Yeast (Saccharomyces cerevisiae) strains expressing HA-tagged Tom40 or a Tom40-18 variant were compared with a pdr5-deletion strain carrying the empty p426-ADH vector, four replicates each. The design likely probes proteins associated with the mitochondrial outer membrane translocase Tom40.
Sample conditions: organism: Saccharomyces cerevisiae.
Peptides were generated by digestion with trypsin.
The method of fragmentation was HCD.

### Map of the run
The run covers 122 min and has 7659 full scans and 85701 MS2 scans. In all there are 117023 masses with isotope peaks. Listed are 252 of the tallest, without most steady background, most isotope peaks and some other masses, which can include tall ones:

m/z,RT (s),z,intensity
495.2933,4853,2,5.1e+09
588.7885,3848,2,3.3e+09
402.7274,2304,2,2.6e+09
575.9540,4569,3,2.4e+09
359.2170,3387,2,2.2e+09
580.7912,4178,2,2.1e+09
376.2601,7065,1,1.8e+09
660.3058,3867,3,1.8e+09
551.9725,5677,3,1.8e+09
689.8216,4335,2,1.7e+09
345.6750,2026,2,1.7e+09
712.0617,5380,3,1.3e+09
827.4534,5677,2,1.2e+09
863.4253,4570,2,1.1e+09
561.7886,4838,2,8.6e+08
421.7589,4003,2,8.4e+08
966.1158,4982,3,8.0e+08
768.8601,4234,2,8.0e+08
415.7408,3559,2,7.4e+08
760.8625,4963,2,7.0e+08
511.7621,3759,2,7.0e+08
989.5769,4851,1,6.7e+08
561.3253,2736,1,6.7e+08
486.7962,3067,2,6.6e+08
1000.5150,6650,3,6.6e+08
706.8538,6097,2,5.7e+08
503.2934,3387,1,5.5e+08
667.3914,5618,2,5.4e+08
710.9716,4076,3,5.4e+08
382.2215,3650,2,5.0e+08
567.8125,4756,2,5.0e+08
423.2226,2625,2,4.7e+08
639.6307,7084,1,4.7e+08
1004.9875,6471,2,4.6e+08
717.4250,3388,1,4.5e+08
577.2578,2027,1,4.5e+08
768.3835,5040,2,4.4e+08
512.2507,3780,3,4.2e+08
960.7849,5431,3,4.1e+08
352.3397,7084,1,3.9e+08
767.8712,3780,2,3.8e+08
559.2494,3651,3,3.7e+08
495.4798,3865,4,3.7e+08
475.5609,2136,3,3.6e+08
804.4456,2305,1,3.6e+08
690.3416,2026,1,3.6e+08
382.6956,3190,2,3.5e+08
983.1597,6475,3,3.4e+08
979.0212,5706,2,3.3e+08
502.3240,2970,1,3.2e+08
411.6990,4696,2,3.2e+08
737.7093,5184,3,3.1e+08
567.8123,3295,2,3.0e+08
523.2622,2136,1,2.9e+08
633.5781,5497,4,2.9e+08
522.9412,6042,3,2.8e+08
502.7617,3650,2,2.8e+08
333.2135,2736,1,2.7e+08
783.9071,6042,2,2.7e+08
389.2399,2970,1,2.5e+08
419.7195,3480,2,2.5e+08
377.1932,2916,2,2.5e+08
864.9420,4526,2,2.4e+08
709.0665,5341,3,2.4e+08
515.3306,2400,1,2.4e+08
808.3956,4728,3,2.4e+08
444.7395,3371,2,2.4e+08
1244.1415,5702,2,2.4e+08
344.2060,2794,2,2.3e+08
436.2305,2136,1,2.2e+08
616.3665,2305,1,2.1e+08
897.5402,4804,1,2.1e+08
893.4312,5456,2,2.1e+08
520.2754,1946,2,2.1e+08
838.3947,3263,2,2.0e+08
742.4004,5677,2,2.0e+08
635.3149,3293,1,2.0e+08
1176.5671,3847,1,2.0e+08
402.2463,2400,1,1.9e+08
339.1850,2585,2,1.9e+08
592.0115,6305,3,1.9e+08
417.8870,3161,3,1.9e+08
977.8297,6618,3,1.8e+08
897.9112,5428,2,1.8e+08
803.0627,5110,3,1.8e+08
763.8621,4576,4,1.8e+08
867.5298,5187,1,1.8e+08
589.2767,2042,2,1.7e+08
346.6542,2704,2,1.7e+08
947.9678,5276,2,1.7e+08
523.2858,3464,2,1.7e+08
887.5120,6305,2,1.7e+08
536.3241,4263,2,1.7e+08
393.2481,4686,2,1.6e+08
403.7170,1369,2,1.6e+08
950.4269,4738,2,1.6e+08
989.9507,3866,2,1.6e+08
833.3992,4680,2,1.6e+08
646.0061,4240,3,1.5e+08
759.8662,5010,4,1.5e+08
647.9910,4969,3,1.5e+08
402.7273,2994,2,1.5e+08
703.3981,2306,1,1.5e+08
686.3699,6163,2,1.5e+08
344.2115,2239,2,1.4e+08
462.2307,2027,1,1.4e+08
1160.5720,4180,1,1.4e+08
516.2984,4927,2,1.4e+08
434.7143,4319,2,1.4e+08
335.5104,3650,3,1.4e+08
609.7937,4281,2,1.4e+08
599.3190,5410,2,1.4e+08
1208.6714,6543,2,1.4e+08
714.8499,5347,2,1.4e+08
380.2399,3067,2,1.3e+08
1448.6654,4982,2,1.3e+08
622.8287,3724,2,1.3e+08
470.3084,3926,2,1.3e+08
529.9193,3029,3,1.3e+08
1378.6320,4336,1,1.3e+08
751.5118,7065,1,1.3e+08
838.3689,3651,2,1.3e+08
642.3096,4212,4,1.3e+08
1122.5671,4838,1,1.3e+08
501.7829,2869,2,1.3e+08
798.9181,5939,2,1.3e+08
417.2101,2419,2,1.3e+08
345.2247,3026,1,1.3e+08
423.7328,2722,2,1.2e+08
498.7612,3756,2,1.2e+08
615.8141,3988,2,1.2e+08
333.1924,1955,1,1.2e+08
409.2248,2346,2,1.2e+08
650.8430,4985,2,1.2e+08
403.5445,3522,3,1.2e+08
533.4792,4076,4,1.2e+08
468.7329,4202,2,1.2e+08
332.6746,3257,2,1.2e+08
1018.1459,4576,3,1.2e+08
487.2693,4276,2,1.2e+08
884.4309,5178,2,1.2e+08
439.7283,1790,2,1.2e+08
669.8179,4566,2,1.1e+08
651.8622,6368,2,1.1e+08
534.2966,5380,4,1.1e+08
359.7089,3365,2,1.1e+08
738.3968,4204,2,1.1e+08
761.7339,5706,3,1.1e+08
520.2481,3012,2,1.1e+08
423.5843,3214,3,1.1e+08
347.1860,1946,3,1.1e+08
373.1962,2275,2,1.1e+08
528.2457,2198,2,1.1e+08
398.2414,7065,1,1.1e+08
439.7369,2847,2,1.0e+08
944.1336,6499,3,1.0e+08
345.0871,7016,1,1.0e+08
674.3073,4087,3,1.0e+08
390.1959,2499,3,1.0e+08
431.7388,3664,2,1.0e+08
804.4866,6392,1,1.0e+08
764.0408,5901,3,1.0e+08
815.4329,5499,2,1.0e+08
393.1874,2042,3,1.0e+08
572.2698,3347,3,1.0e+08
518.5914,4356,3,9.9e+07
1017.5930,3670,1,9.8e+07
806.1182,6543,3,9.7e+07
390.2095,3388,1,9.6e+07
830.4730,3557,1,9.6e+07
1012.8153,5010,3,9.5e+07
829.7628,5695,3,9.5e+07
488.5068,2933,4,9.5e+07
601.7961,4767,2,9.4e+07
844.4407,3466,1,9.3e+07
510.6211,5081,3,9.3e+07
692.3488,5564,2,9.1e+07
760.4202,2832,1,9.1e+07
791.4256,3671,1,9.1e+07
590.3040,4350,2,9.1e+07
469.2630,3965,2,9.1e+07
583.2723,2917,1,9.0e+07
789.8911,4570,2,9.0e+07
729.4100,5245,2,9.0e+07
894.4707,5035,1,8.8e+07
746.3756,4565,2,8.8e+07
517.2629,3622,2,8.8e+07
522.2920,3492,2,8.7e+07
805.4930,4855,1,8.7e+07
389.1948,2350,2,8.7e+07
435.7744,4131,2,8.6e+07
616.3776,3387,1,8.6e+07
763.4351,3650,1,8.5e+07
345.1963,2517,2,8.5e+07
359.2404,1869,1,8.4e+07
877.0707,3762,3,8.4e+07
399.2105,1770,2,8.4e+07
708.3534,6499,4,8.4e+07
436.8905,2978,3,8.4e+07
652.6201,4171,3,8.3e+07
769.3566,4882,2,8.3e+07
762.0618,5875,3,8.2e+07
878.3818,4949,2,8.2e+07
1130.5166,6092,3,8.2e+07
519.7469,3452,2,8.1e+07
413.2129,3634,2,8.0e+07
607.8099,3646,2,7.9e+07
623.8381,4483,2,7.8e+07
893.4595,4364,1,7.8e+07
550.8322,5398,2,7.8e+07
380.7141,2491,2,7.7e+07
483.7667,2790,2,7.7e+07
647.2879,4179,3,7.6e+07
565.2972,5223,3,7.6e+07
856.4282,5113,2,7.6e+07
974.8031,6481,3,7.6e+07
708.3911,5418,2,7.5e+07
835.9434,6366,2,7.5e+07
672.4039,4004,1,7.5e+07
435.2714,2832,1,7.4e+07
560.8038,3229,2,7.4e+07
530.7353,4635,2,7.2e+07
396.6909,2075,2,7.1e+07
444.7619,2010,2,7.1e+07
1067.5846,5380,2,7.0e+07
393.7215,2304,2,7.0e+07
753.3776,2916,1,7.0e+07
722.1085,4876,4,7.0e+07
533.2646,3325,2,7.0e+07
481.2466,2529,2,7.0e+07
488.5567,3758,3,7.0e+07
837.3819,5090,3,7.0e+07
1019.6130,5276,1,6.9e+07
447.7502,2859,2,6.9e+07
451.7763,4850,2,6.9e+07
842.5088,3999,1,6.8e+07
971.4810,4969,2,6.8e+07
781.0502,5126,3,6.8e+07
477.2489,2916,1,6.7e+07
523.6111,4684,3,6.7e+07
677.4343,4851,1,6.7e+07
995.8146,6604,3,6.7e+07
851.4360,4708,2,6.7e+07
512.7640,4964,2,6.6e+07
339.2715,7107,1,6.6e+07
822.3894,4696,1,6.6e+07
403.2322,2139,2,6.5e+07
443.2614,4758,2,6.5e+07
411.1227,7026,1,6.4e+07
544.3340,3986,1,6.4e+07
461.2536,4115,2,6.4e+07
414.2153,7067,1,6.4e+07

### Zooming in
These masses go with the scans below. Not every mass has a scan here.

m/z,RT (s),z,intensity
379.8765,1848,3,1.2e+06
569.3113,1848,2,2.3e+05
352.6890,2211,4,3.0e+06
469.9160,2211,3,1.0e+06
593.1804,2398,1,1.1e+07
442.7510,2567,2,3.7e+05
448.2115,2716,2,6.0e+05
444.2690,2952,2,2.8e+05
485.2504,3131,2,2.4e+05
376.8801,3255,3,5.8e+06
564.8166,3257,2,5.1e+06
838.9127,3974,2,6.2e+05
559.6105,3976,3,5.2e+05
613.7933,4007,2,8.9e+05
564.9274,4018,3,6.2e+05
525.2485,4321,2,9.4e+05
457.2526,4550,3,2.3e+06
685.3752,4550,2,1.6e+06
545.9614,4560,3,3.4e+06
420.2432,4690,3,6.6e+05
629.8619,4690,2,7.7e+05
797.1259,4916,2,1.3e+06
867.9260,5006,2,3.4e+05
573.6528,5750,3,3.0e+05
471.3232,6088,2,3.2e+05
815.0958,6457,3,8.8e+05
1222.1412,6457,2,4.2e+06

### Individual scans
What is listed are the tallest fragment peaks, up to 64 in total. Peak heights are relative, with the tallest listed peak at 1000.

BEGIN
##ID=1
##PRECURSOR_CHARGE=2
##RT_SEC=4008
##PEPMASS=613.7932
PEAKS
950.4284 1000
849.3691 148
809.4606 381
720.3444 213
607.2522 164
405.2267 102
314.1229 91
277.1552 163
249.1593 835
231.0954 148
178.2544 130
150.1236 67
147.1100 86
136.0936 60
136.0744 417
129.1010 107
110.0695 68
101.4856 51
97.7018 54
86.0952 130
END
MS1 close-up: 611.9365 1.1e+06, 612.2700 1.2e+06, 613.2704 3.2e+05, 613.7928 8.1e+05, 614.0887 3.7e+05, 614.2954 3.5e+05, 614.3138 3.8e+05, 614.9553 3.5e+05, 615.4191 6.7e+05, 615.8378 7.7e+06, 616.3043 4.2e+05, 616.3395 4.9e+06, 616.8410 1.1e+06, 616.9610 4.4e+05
Explained peaks: 147.11 is y1 +K; 607.25 is y5; 720.34 is y6 +L; 849.37 is y7 +E; 950.43 is y8 +T; 277.16 is b2 +YI; 129.10 is y1-H2O; 249.16 is a2; 231.10 is int(TE); 86.10 is imm. L/I; 136.07 is imm. Y
Best candidate: YITELSDEEK [0.99]

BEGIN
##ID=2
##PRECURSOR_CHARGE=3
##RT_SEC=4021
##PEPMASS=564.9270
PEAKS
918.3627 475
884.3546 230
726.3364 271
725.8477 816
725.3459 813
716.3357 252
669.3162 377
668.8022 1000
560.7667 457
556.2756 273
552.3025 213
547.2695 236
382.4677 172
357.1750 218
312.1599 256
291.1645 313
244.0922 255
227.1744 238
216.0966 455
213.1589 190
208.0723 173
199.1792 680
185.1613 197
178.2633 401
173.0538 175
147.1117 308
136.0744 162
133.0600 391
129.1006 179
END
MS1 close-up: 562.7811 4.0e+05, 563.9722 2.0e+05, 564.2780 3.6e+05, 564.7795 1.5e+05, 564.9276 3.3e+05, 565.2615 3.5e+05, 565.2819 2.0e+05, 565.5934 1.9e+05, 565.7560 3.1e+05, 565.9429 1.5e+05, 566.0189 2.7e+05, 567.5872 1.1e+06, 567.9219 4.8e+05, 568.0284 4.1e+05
Explained peaks: 147.11 is y1 +K; 291.16 is y3 +SG; 560.77 is y10(2+); 668.80 is y12(2+) +SE; 725.35 is y13(2+) +L; 244.09 is b2 +NE; 357.18 is b3 +L; 129.10 is y1-H2O; 716.34 is y13-H2O(2+); 669.32 is b6-NH3; 216.10 is a2; 725.85 is y13(2+)+i
Best candidate: NELSELESNRDDSGK [0.90]

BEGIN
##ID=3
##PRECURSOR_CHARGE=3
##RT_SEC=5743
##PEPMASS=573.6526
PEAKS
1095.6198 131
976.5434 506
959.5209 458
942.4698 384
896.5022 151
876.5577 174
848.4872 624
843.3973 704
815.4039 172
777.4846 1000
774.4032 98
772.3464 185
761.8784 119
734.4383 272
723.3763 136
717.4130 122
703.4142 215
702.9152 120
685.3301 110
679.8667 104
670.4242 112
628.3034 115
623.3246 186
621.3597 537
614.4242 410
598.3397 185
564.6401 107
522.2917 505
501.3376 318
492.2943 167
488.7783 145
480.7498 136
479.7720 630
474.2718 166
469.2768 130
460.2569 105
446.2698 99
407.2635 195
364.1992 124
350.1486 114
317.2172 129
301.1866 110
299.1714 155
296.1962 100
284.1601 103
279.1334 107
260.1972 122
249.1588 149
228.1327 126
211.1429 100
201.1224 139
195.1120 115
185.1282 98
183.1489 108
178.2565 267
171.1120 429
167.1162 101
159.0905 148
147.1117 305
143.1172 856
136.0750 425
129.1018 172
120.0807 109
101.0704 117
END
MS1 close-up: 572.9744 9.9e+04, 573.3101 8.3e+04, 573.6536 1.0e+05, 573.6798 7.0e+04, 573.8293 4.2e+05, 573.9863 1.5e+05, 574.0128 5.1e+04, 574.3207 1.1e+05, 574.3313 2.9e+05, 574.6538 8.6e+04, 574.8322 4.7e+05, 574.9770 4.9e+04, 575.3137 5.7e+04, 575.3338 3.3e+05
Explained peaks: 147.11 is y1 +K; 260.20 is y2 +L; 317.22 is y3 +G; 501.34 is y5 +AL; 614.42 is y6 +L; 777.48 is y7 +Y; 876.56 is y8 +V; 628.30 is b5; 685.33 is b6 +G; 772.35 is b7 +S; 843.40 is b8 +A; 942.47 is b9 +V; 129.10 is y1-H2O; 815.40 is a8; 136.08 is imm. Y
Best candidate: NRLEN[+0.9840]GSAVYLALGLK [0.70] / N[+0.9840]RLENGSAVYLALGLK [0.25]

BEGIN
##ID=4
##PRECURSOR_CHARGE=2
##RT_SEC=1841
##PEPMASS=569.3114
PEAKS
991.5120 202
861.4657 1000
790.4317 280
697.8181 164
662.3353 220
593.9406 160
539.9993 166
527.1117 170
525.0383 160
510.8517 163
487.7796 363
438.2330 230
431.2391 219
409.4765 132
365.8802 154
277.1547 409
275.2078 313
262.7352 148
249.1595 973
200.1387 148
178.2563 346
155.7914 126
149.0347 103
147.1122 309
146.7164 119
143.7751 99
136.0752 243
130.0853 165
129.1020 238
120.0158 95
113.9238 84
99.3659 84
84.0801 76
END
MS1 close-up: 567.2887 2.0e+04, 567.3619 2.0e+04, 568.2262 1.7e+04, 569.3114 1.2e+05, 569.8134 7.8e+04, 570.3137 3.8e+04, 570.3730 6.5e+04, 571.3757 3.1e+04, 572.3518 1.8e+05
Explained peaks: 147.11 is y1 +K; 275.21 is y2 +K; 662.34 is y5 +EEE; 790.43 is y6 +K; 861.47 is y7 +A; 431.24 is y7(2+); 487.78 is y8(2+) +L; 277.15 is b2 +YL; 991.51 is b8; 129.10 is y1-H2O; 130.09 is y1-NH3; 249.16 is a2; 200.14 is int(AK); 84.08 is imm. K-NH3; 136.08 is imm. Y
Best candidate: YLAKEEEKK [0.99]

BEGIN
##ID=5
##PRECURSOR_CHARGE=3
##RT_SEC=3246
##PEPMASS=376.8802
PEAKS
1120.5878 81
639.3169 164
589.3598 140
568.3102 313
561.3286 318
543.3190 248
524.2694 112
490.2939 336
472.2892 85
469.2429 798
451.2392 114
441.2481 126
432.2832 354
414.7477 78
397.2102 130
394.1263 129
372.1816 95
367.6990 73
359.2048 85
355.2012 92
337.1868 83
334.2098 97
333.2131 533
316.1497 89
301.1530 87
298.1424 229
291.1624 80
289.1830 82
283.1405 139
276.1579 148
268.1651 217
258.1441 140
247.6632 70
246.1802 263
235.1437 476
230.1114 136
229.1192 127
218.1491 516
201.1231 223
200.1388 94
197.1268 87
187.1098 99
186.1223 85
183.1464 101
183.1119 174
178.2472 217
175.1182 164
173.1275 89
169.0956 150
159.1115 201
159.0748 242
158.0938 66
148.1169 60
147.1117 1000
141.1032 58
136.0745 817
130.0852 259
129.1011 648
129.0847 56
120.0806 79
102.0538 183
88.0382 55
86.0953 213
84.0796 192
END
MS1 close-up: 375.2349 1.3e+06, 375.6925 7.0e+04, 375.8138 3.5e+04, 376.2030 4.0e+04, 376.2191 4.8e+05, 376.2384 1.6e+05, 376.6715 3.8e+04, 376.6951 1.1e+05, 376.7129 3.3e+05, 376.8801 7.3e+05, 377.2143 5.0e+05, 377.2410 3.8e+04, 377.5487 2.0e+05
Explained peaks: 147.11 is y1 +K; 246.18 is y2 +V; 333.21 is y3 +S; 432.28 is y4 +V; 561.33 is y5 +E; 414.75 is y8(2+) +PAV; 301.15 is b3 +DGK; 469.24 is b5 +PA; 568.31 is b6 +V; 129.10 is y1-H2O; 130.09 is y1-NH3; 543.32 is y5-H2O; 283.14 is b3-H2O; 88.04 is a1; 441.25 is a5; 268.17 is int(PAV); 298.14 is int(EVS-H2O); 316.15 is int(EVS); 397.21 is int(PAVE); 84.08 is imm. K-NH3; 102.05 is imm. E; 148.12 is y1+i
Best candidate: DGKPAVEVSVK [0.99]

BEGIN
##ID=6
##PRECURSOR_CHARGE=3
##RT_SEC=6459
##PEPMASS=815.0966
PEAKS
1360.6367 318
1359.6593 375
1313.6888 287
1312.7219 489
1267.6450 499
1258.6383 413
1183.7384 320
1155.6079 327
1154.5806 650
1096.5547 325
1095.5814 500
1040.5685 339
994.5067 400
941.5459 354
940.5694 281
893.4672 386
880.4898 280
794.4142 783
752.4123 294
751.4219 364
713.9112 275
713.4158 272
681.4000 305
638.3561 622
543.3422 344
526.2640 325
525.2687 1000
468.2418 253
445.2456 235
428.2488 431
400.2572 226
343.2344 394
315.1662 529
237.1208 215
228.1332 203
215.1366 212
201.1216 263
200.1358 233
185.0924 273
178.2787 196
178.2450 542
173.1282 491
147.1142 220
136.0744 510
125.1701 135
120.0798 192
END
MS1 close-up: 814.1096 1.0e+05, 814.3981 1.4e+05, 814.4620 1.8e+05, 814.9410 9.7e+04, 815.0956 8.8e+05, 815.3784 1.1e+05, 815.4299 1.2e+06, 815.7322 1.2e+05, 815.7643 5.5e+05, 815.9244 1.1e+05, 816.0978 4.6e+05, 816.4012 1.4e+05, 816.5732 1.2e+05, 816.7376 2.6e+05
Explained peaks: 147.11 is y1 +K; 468.24 is y4 +SSF; 525.27 is y5 +G; 638.36 is y6 +I; 751.42 is y7 +L; 880.49 is y8 +E; 994.51 is y9 +N; 1095.58 is y10 +T; 1258.64 is y11 +Y; 1359.66 is y12 +T; 201.12 is b2 +SL; 315.17 is b3 +N; 428.25 is b4 +I; 173.13 is a2; 400.26 is a4; 228.13 is int(LN); 120.08 is imm. F; 136.07 is imm. Y
Best candidate: SLNILNNTTLTYTNELIGSSFK [0.99]

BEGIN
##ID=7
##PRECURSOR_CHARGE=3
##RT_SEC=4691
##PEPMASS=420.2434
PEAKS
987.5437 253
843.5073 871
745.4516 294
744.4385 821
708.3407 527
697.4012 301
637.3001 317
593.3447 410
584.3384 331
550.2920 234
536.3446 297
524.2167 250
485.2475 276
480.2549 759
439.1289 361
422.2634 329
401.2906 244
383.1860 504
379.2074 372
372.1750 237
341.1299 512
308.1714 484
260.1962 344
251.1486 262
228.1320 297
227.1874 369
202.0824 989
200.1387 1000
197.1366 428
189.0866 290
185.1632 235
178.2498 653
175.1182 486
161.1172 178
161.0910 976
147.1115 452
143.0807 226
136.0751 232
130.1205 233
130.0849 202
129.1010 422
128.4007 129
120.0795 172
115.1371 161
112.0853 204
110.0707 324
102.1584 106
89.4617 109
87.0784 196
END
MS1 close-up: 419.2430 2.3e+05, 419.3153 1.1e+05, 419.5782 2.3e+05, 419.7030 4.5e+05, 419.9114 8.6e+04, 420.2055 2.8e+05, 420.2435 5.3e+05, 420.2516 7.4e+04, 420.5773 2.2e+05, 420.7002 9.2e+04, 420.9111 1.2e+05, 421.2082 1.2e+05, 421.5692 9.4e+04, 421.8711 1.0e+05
Explained peaks: 147.11 is y1 +K; 260.20 is y2 +I; 536.34 is y4 +YL; 744.44 is y6 +AH; 843.51 is y7 +V; 189.09 is b2 +TS; 129.10 is y1-H2O; 130.08 is y1-NH3; 161.09 is a2; 308.17 is int(VAH); 485.25 is int(AHYL); 110.07 is imm. H; 136.08 is imm. Y
Best candidate: TSNIVAHYLIK [0.99]

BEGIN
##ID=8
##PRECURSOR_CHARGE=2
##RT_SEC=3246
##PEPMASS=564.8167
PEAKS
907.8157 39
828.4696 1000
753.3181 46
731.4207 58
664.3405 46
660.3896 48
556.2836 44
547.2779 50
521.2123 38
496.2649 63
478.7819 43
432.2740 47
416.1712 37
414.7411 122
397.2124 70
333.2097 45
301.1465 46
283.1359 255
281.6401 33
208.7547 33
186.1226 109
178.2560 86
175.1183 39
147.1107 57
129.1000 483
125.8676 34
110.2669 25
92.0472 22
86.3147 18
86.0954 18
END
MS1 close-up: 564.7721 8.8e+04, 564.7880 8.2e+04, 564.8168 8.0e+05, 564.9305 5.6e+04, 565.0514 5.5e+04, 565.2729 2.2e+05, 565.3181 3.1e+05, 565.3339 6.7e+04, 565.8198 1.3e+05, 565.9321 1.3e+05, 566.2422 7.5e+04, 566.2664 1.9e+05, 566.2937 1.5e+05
Same neutral mass as scan 5, at another charge and at about the same time. Shared peaks include that scan's b3, y1, y3, y4 and y8(2+).
Explained peaks: 147.11 is y1 +K; 333.21 is y3 +SV; 432.27 is y4 +V; 660.39 is y6 +VE; 731.42 is y7 +A; 828.47 is y8 +P; 414.74 is y8(2+); 478.78 is y9(2+) +K; 301.15 is b3 +DGK; 129.10 is y1-H2O; 283.14 is b3-H2O; 186.12 is int(GK)
Best candidate: DGKPAVEVSVK [0.99]

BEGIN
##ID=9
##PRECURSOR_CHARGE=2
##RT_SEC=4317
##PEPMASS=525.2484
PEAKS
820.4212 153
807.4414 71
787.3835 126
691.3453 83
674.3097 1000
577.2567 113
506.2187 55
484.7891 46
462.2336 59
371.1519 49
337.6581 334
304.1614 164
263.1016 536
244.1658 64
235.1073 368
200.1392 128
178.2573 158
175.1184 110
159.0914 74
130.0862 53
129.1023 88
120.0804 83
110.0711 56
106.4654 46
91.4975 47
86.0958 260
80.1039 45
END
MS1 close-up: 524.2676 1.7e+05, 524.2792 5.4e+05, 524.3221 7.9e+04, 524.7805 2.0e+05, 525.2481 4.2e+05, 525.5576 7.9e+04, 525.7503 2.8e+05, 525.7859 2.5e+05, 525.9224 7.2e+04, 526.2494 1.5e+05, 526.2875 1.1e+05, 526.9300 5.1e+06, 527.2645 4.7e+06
Explained peaks: 175.12 is y1 +R; 304.16 is y2 +E; 506.22 is y4 +SD; 577.26 is y5 +A; 674.31 is y6 +P; 337.66 is y6(2+); 263.10 is b2 +DF; 235.11 is a2; 86.10 is imm. L/I; 120.08 is imm. F
Best candidate: DFLPASDER [0.99]

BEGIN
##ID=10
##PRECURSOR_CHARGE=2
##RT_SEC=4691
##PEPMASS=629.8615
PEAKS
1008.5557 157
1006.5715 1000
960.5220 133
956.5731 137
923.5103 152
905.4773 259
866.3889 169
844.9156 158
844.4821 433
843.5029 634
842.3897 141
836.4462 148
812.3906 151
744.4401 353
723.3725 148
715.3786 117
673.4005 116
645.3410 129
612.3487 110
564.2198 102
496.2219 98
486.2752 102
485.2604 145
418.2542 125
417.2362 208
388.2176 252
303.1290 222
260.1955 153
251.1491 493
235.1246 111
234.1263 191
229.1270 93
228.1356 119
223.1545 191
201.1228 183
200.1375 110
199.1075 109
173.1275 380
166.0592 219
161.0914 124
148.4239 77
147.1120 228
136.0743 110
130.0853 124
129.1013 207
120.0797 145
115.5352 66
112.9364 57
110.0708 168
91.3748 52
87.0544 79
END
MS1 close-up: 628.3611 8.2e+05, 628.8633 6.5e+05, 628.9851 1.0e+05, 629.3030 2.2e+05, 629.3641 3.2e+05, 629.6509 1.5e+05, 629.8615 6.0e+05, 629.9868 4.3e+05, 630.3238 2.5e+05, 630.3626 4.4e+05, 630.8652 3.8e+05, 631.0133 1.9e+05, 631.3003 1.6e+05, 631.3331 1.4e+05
The same neutral mass as scan 7, at another charge and at about the same time. Shared peaks include scan 7's y1, y2, y6 and y7.
Explained peaks: 147.11 is y1 +K; 260.20 is y2 +I; 673.40 is y5 +HYL; 744.44 is y6 +A; 843.50 is y7 +V; 303.13 is b3 +TSN; 723.37 is b7; 129.10 is y1-H2O; 130.09 is y1-NH3; 161.09 is a2; 87.05 is imm. N; 110.07 is imm. H; 136.07 is imm. Y
Best candidate: TSNIVAHYLIK [0.99]

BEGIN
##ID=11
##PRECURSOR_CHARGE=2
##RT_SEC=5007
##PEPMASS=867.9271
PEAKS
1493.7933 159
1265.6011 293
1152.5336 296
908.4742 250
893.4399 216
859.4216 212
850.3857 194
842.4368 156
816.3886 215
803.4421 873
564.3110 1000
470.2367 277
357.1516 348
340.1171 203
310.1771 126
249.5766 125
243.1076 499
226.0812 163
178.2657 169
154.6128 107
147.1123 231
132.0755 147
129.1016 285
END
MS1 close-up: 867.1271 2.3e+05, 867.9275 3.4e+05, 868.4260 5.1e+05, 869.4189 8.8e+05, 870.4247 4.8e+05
Explained peaks: 147.11 is y1 +K; 310.18 is y2 +Y; 908.47 is y7; 1152.53 is y9 +ED; 1265.60 is y10 +L; 243.11 is b2 +NQ; 357.15 is b3 +N; 470.24 is b4 +L; 129.10 is y1-H2O; 226.08 is b2-NH3; 859.42 is precursor-NH3(2+)
Best candidate: NQNLLEDHSFINYK [0.99]

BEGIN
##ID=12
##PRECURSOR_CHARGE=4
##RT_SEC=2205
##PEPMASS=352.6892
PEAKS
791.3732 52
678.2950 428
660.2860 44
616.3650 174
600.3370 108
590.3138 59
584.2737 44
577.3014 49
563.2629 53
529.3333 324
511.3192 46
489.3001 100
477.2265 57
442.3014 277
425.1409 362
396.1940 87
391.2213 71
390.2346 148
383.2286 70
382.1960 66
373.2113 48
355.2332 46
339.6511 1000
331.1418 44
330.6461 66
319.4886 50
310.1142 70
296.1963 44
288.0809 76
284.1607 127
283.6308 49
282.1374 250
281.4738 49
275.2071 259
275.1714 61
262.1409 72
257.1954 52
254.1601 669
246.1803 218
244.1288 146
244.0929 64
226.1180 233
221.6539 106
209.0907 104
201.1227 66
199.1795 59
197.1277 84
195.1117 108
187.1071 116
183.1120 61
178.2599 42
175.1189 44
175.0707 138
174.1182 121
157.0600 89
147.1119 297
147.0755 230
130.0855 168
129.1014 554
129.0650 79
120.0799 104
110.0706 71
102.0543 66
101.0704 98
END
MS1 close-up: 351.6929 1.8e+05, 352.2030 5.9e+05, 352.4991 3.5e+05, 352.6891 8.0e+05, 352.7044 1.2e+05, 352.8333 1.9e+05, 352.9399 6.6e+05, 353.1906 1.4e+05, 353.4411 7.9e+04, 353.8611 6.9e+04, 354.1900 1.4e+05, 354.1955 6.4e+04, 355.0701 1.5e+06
Explained peaks: 147.11 is y1 +K; 275.21 is y2 +K; 390.23 is y3 +D; 489.30 is y4 +V; 254.16 is b2 +RP; 391.22 is b3 +H; 563.26 is b5 +GD; 282.14 is b5(2+); 678.30 is b6 +D; 339.65 is b6(2+); 791.37 is b7 +L; 396.19 is b7(2+); 129.10 is y1-H2O; 130.09 is y1-NH3; 257.20 is y2-H2O; 600.34 is y5-NH3; 373.21 is b3-H2O; 187.11 is b3-H2O(2+); 660.29 is b6-H2O; 330.65 is b6-H2O(2+); 331.14 is b6-NH3(2+); 244.13 is int(DK); 288.08 is int(GDD); 310.11 is int(HGD); 425.14 is int(HGDD); 101.07 is imm. Q; 110.07 is imm. H
Best candidate: RPHGDDLQVDKK [0.99]

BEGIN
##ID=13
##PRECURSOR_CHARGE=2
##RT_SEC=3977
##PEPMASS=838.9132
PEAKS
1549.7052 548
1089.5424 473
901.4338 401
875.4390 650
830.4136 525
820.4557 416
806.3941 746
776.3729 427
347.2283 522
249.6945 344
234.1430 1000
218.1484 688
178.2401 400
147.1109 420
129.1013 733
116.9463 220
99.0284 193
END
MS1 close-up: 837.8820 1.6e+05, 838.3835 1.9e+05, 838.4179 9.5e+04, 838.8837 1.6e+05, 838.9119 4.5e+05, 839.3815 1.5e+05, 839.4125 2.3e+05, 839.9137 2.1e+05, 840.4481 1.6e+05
Explained peaks: 147.11 is y1 +K; 234.14 is y2 +S; 347.23 is y3 +L; 776.37 is y7; 875.44 is y8 +V; 1089.54 is y10 +DV; 901.43 is b8; 129.10 is y1-H2O; 830.41 is precursor-NH3(2+)
Best candidate: KMEAQDVVQDDALSK [0.90]

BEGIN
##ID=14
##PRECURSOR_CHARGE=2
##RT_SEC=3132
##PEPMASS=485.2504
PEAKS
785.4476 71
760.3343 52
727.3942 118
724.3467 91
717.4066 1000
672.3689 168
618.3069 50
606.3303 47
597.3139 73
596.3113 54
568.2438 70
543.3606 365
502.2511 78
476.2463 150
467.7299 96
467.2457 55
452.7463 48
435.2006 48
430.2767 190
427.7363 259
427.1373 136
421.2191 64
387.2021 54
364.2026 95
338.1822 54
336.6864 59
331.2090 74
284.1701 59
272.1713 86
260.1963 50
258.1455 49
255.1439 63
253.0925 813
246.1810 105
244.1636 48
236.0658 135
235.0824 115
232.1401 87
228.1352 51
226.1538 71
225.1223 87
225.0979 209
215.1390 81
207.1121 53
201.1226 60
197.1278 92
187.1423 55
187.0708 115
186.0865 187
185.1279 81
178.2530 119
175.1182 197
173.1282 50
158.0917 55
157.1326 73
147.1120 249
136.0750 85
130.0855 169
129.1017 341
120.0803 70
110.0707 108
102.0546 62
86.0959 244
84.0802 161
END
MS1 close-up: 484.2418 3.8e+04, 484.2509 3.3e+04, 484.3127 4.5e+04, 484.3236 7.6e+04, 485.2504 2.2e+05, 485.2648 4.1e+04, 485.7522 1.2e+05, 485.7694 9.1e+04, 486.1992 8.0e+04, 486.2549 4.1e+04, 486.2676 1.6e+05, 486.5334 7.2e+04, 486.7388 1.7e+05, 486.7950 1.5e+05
Explained peaks: 175.12 is y1 +R; 232.14 is y2 +G; 331.21 is y3 +V; 430.28 is y4 +V; 543.36 is y5 +I; 717.41 is y6 +C[+71.0371]; 427.74 is y7(2+) +H; 253.09 is b2 +DH; 427.14 is b3 +C[+71.0371]; 158.09 is y1-NH3; 235.08 is b2-H2O; 225.10 is a2; 476.25 is precursor-H2O(2+); 86.10 is imm. L/I; 110.07 is imm. H
Best candidate: DHC[+71.0371]IVVGR [0.90]

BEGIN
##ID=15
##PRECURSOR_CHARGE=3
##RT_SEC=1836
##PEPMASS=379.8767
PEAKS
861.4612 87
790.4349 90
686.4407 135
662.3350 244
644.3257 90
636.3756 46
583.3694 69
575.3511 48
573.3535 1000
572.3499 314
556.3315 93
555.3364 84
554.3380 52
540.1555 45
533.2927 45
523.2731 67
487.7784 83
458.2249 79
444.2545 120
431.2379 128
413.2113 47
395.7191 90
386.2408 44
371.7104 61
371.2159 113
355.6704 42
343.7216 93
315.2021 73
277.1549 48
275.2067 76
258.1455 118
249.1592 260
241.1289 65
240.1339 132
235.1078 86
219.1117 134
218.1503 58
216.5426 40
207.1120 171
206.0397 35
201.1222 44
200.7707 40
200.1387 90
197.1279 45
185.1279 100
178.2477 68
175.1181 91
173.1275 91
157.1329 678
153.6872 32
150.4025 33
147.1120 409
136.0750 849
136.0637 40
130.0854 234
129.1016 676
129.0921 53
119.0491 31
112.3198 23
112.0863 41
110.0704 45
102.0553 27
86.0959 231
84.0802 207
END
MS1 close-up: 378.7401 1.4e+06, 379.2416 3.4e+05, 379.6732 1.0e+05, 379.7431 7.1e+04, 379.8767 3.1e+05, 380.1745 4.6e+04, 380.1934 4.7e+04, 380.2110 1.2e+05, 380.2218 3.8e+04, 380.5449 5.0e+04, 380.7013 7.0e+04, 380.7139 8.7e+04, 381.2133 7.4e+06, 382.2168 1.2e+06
The same neutral mass as scan 4, in a different charge state and at about the same time. Recurring here: scan 4's b2, y1, y2, y5, y6, y7, y7(2+) and y8(2+).
Explained peaks: 147.11 is y1 +K; 275.21 is y2 +K; 533.29 is y4 +EE; 662.34 is y5 +E; 790.43 is y6 +K; 395.72 is y6(2+); 861.46 is y7 +A; 431.24 is y7(2+); 487.78 is y8(2+) +L; 277.15 is b2 +YL; 129.10 is y1-H2O; 130.09 is y1-NH3; 386.24 is y3-H2O; 258.15 is y4-H2O(2+); 644.33 is y5-H2O; 249.16 is a2; 458.22 is int(AKEE); 84.08 is imm. K-NH3; 86.10 is imm. L/I; 102.06 is imm. E; 136.08 is imm. Y
Best candidate: YLAKEEEKK [0.99]

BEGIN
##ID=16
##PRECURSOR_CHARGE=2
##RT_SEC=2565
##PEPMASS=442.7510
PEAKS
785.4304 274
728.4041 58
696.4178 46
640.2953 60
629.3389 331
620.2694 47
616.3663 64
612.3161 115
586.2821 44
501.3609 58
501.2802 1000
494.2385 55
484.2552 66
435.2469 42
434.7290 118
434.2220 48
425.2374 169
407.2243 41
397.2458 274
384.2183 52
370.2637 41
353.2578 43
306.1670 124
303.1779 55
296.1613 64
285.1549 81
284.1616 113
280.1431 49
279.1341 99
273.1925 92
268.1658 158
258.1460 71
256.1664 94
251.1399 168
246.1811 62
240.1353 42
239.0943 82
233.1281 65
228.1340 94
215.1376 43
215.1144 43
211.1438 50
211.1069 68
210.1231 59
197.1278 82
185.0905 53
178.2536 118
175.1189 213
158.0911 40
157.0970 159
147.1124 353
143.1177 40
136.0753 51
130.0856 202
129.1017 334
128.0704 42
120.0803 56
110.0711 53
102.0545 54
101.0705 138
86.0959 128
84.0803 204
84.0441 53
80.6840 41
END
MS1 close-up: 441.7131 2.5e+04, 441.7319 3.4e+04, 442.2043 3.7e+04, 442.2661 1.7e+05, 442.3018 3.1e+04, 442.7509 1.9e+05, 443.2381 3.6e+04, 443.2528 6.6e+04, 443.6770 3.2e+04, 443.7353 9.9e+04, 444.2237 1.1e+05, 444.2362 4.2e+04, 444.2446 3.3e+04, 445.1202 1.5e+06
Explained peaks: 175.12 is y1 +R; 303.18 is y2 +Q; 501.28 is y4 +PT; 251.14 is y4(2+); 629.34 is y5 +Q; 728.40 is y6 +V; 785.43 is y7 +G; 157.10 is b2 +VG; 256.17 is b3 +V; 384.22 is b4 +Q; 158.09 is y1-NH3; 484.26 is y4-NH3; 612.32 is y5-NH3; 306.17 is y5-H2O(2+); 129.10 is a2; 228.13 is int(VQ); 285.15 is int(GVQ); 84.04 is imm. Q-NH3; 101.07 is imm. Q
Best candidate: VGVQPTQR [0.99]

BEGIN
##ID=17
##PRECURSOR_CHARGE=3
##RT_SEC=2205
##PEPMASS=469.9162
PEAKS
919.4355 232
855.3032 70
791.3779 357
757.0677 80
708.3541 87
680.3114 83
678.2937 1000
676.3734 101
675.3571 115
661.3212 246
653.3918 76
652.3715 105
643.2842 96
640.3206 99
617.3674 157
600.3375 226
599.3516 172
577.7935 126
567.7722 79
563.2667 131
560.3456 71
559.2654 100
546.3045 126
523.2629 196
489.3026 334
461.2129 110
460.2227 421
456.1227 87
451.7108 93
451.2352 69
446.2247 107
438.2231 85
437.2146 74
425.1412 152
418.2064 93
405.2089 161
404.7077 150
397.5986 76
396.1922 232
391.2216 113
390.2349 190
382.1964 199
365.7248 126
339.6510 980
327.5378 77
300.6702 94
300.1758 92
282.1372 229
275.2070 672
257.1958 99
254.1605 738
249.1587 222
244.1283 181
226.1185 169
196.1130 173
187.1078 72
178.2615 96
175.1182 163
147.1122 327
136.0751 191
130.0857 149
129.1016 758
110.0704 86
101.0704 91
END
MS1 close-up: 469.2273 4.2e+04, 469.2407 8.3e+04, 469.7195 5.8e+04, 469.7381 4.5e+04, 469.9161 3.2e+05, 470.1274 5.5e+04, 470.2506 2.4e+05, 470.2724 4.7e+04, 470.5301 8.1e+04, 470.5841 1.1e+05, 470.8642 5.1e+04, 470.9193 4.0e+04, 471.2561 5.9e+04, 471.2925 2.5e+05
The same neutral mass as scan 12, at another charge and at about the same time. Recurring here: that scan's b6, b6(2+), b7, b7(2+), y1, y2, y3 and y4.
Explained peaks: 147.11 is y1 +K; 275.21 is y2 +K; 390.23 is y3 +D; 489.30 is y4 +V; 365.72 is y6(2+) +LQ; 577.79 is y10(2+); 254.16 is b2 +RP; 391.22 is b3 +H; 196.11 is b3(2+); 563.27 is b5 +GD; 282.14 is b5(2+); 678.29 is b6 +D; 339.65 is b6(2+); 791.38 is b7 +L; 396.19 is b7(2+); 919.44 is b8 +Q; 460.22 is b8(2+); 129.10 is y1-H2O; 130.09 is y1-NH3; 257.20 is y2-H2O; 599.35 is y5-H2O; 600.34 is y5-NH3; 300.18 is y5-H2O(2+); 300.67 is y5-NH3(2+); 187.11 is b3-H2O(2+); 451.71 is b8-NH3(2+); 244.13 is int(DK); 425.14 is int(HGDD); 101.07 is imm. Q; 110.07 is imm. H
Best candidate: RPHGDDLQVDKK [0.99]

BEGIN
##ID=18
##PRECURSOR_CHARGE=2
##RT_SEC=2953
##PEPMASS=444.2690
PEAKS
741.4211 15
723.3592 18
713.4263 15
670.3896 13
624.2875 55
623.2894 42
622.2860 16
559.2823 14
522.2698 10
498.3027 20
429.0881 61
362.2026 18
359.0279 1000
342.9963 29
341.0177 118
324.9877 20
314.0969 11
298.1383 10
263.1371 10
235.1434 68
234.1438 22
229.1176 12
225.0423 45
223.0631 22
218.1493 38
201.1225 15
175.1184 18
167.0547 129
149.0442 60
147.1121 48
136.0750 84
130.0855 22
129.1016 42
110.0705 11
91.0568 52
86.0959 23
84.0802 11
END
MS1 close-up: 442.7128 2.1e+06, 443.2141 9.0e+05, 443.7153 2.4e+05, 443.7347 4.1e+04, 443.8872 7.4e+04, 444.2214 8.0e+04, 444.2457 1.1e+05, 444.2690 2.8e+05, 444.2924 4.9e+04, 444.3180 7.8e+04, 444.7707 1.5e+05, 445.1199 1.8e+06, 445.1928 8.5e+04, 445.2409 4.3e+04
Explained peaks: 147.11 is y1 +K; 218.15 is y2 +A; 498.30 is b4; 670.39 is b6 +AT; 741.42 is b7 +A; 129.10 is y1-H2O; 130.09 is y1-NH3; 201.12 is y2-NH3; 713.43 is y7-H2O; 84.08 is imm. K-NH3; 86.10 is imm. L/I
Best candidate: RLLDATAK [0.55]

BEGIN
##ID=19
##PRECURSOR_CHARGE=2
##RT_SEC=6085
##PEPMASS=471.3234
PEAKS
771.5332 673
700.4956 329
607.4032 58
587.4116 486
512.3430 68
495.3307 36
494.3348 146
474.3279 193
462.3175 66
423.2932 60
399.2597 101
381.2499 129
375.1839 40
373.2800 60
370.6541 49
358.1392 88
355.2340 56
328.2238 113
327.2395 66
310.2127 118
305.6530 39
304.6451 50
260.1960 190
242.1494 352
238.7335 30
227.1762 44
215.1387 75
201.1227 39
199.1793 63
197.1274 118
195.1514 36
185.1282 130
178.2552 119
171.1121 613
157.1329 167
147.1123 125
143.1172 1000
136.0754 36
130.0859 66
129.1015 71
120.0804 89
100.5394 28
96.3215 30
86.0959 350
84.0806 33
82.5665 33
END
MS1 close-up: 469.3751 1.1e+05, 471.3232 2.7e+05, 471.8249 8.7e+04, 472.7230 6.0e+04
Explained peaks: 147.11 is y1 +K; 260.20 is y2 +L; 373.28 is y3 +I; 474.33 is y4 +T; 587.41 is y5 +I; 700.50 is y6 +I; 771.53 is y7 +A; 171.11 is b2 +GL; 242.15 is b3 +A; 355.23 is b4 +I; 129.10 is y1-H2O; 130.09 is y1-NH3; 143.12 is a2; 327.24 is a4; 462.32 is precursor-H2O(2+); 157.13 is int(LA-CO); 185.13 is int(LA); 197.13 is int(IT-H2O); 199.18 is int(II-CO); 215.14 is int(IT); 227.18 is int(II); 310.21 is int(IIT-H2O); 328.22 is int(IIT); 399.26 is int(AIIT); 84.08 is imm. K-NH3; 86.10 is imm. L/I
Best candidate: GLAIITILK [0.99]

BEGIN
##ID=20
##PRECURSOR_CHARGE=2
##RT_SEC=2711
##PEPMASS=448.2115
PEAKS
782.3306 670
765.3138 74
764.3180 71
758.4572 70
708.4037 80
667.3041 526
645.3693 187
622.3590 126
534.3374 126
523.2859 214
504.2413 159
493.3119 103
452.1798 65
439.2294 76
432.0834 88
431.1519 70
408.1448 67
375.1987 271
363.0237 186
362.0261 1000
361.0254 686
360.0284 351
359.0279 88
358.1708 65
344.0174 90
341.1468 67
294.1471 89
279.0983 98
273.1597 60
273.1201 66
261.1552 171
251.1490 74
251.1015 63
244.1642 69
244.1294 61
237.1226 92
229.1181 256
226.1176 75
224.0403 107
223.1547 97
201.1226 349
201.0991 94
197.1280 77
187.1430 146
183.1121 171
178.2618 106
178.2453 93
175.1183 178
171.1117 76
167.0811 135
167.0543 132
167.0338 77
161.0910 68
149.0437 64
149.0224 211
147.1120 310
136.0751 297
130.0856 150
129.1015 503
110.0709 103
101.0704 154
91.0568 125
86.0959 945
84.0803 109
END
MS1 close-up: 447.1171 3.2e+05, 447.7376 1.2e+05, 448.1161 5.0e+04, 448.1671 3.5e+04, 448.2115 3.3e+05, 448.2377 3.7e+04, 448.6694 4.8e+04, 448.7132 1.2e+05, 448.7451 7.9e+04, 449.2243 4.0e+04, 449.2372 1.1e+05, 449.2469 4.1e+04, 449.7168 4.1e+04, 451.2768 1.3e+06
Explained peaks: 147.11 is y1 +K; 261.16 is y2 +N; 375.20 is y3 +N; 504.24 is y4 +E; 667.30 is y5 +Y; 782.33 is y6 +D; 229.12 is b2 +ID; 129.10 is y1-H2O; 130.09 is y1-NH3; 244.13 is y2-NH3; 358.17 is y3-NH3; 764.32 is y6-H2O; 201.12 is a2; 84.08 is imm. K-NH3; 86.10 is imm. L/I; 136.08 is imm. Y
Best candidate: IDYENNK [0.99]

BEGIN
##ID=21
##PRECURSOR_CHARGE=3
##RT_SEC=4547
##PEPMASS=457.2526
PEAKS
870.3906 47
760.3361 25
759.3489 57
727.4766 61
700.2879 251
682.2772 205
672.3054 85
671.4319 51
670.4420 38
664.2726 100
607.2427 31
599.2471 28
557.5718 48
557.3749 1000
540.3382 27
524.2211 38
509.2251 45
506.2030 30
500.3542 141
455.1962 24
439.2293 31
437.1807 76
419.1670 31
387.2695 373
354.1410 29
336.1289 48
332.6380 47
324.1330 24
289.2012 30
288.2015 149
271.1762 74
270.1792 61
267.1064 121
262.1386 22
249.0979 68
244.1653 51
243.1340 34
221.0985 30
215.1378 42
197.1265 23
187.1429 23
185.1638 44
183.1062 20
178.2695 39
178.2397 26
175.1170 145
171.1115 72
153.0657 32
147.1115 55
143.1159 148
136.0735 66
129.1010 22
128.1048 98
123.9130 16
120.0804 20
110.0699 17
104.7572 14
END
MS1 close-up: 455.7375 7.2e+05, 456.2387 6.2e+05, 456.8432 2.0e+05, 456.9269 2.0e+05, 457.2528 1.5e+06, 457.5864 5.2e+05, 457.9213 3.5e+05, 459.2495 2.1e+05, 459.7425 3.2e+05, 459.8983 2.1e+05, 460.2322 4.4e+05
Explained peaks: 175.12 is y1 +R; 288.20 is y2 +L; 387.27 is y3 +V; 500.35 is y4 +L; 557.37 is y5 +G; 727.48 is y7 +GI; 267.11 is b2 +EH; 354.14 is b3 +S; 700.29 is b7; 870.39 is b9 +IG; 271.18 is y2-NH3; 249.10 is b2-H2O; 336.13 is b3-H2O; 437.18 is b4-H2O; 682.28 is b7-H2O; 143.12 is int(GI-CO); 171.11 is int(GI); 270.18 is int(GLV); 110.07 is imm. H
Best candidate: EHSTSTGIGLVLR [0.99]

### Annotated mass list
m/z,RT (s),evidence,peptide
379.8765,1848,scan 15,YLAKEEEKK
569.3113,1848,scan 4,YLAKEEEKK
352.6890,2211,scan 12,RPHGDDLQVDKK
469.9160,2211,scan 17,RPHGDDLQVDKK
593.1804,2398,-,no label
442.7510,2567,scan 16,VGVQPTQR
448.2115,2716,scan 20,IDYENNK
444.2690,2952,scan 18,RLLDATAK (uncertain)
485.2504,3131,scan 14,DHC[+71.0371]IVVGR
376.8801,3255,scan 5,DGKPAVEVSVK
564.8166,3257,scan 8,DGKPAVEVSVK
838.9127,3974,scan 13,KMEAQDVVQDDALSK
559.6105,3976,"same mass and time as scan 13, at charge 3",KMEAQDVVQDDALSK
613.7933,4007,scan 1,YITELSDEEK
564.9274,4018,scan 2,NELSELESNRDDSGK
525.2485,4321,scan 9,DFLPASDER
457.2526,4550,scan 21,EHSTSTGIGLVLR
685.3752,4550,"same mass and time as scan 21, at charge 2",EHSTSTGIGLVLR
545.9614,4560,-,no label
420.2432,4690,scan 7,TSNIVAHYLIK
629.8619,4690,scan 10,TSNIVAHYLIK
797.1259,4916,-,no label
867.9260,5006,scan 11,NQNLLEDHSFINYK
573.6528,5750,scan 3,NRLEN[+0.9840]GSAVYLALGLK (site uncertain)
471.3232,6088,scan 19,GLAIITILK
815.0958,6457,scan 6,SLNILNNTTLTYTNELIGSSFK
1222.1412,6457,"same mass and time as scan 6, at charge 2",SLNILNNTTLTYTNELIGSSFK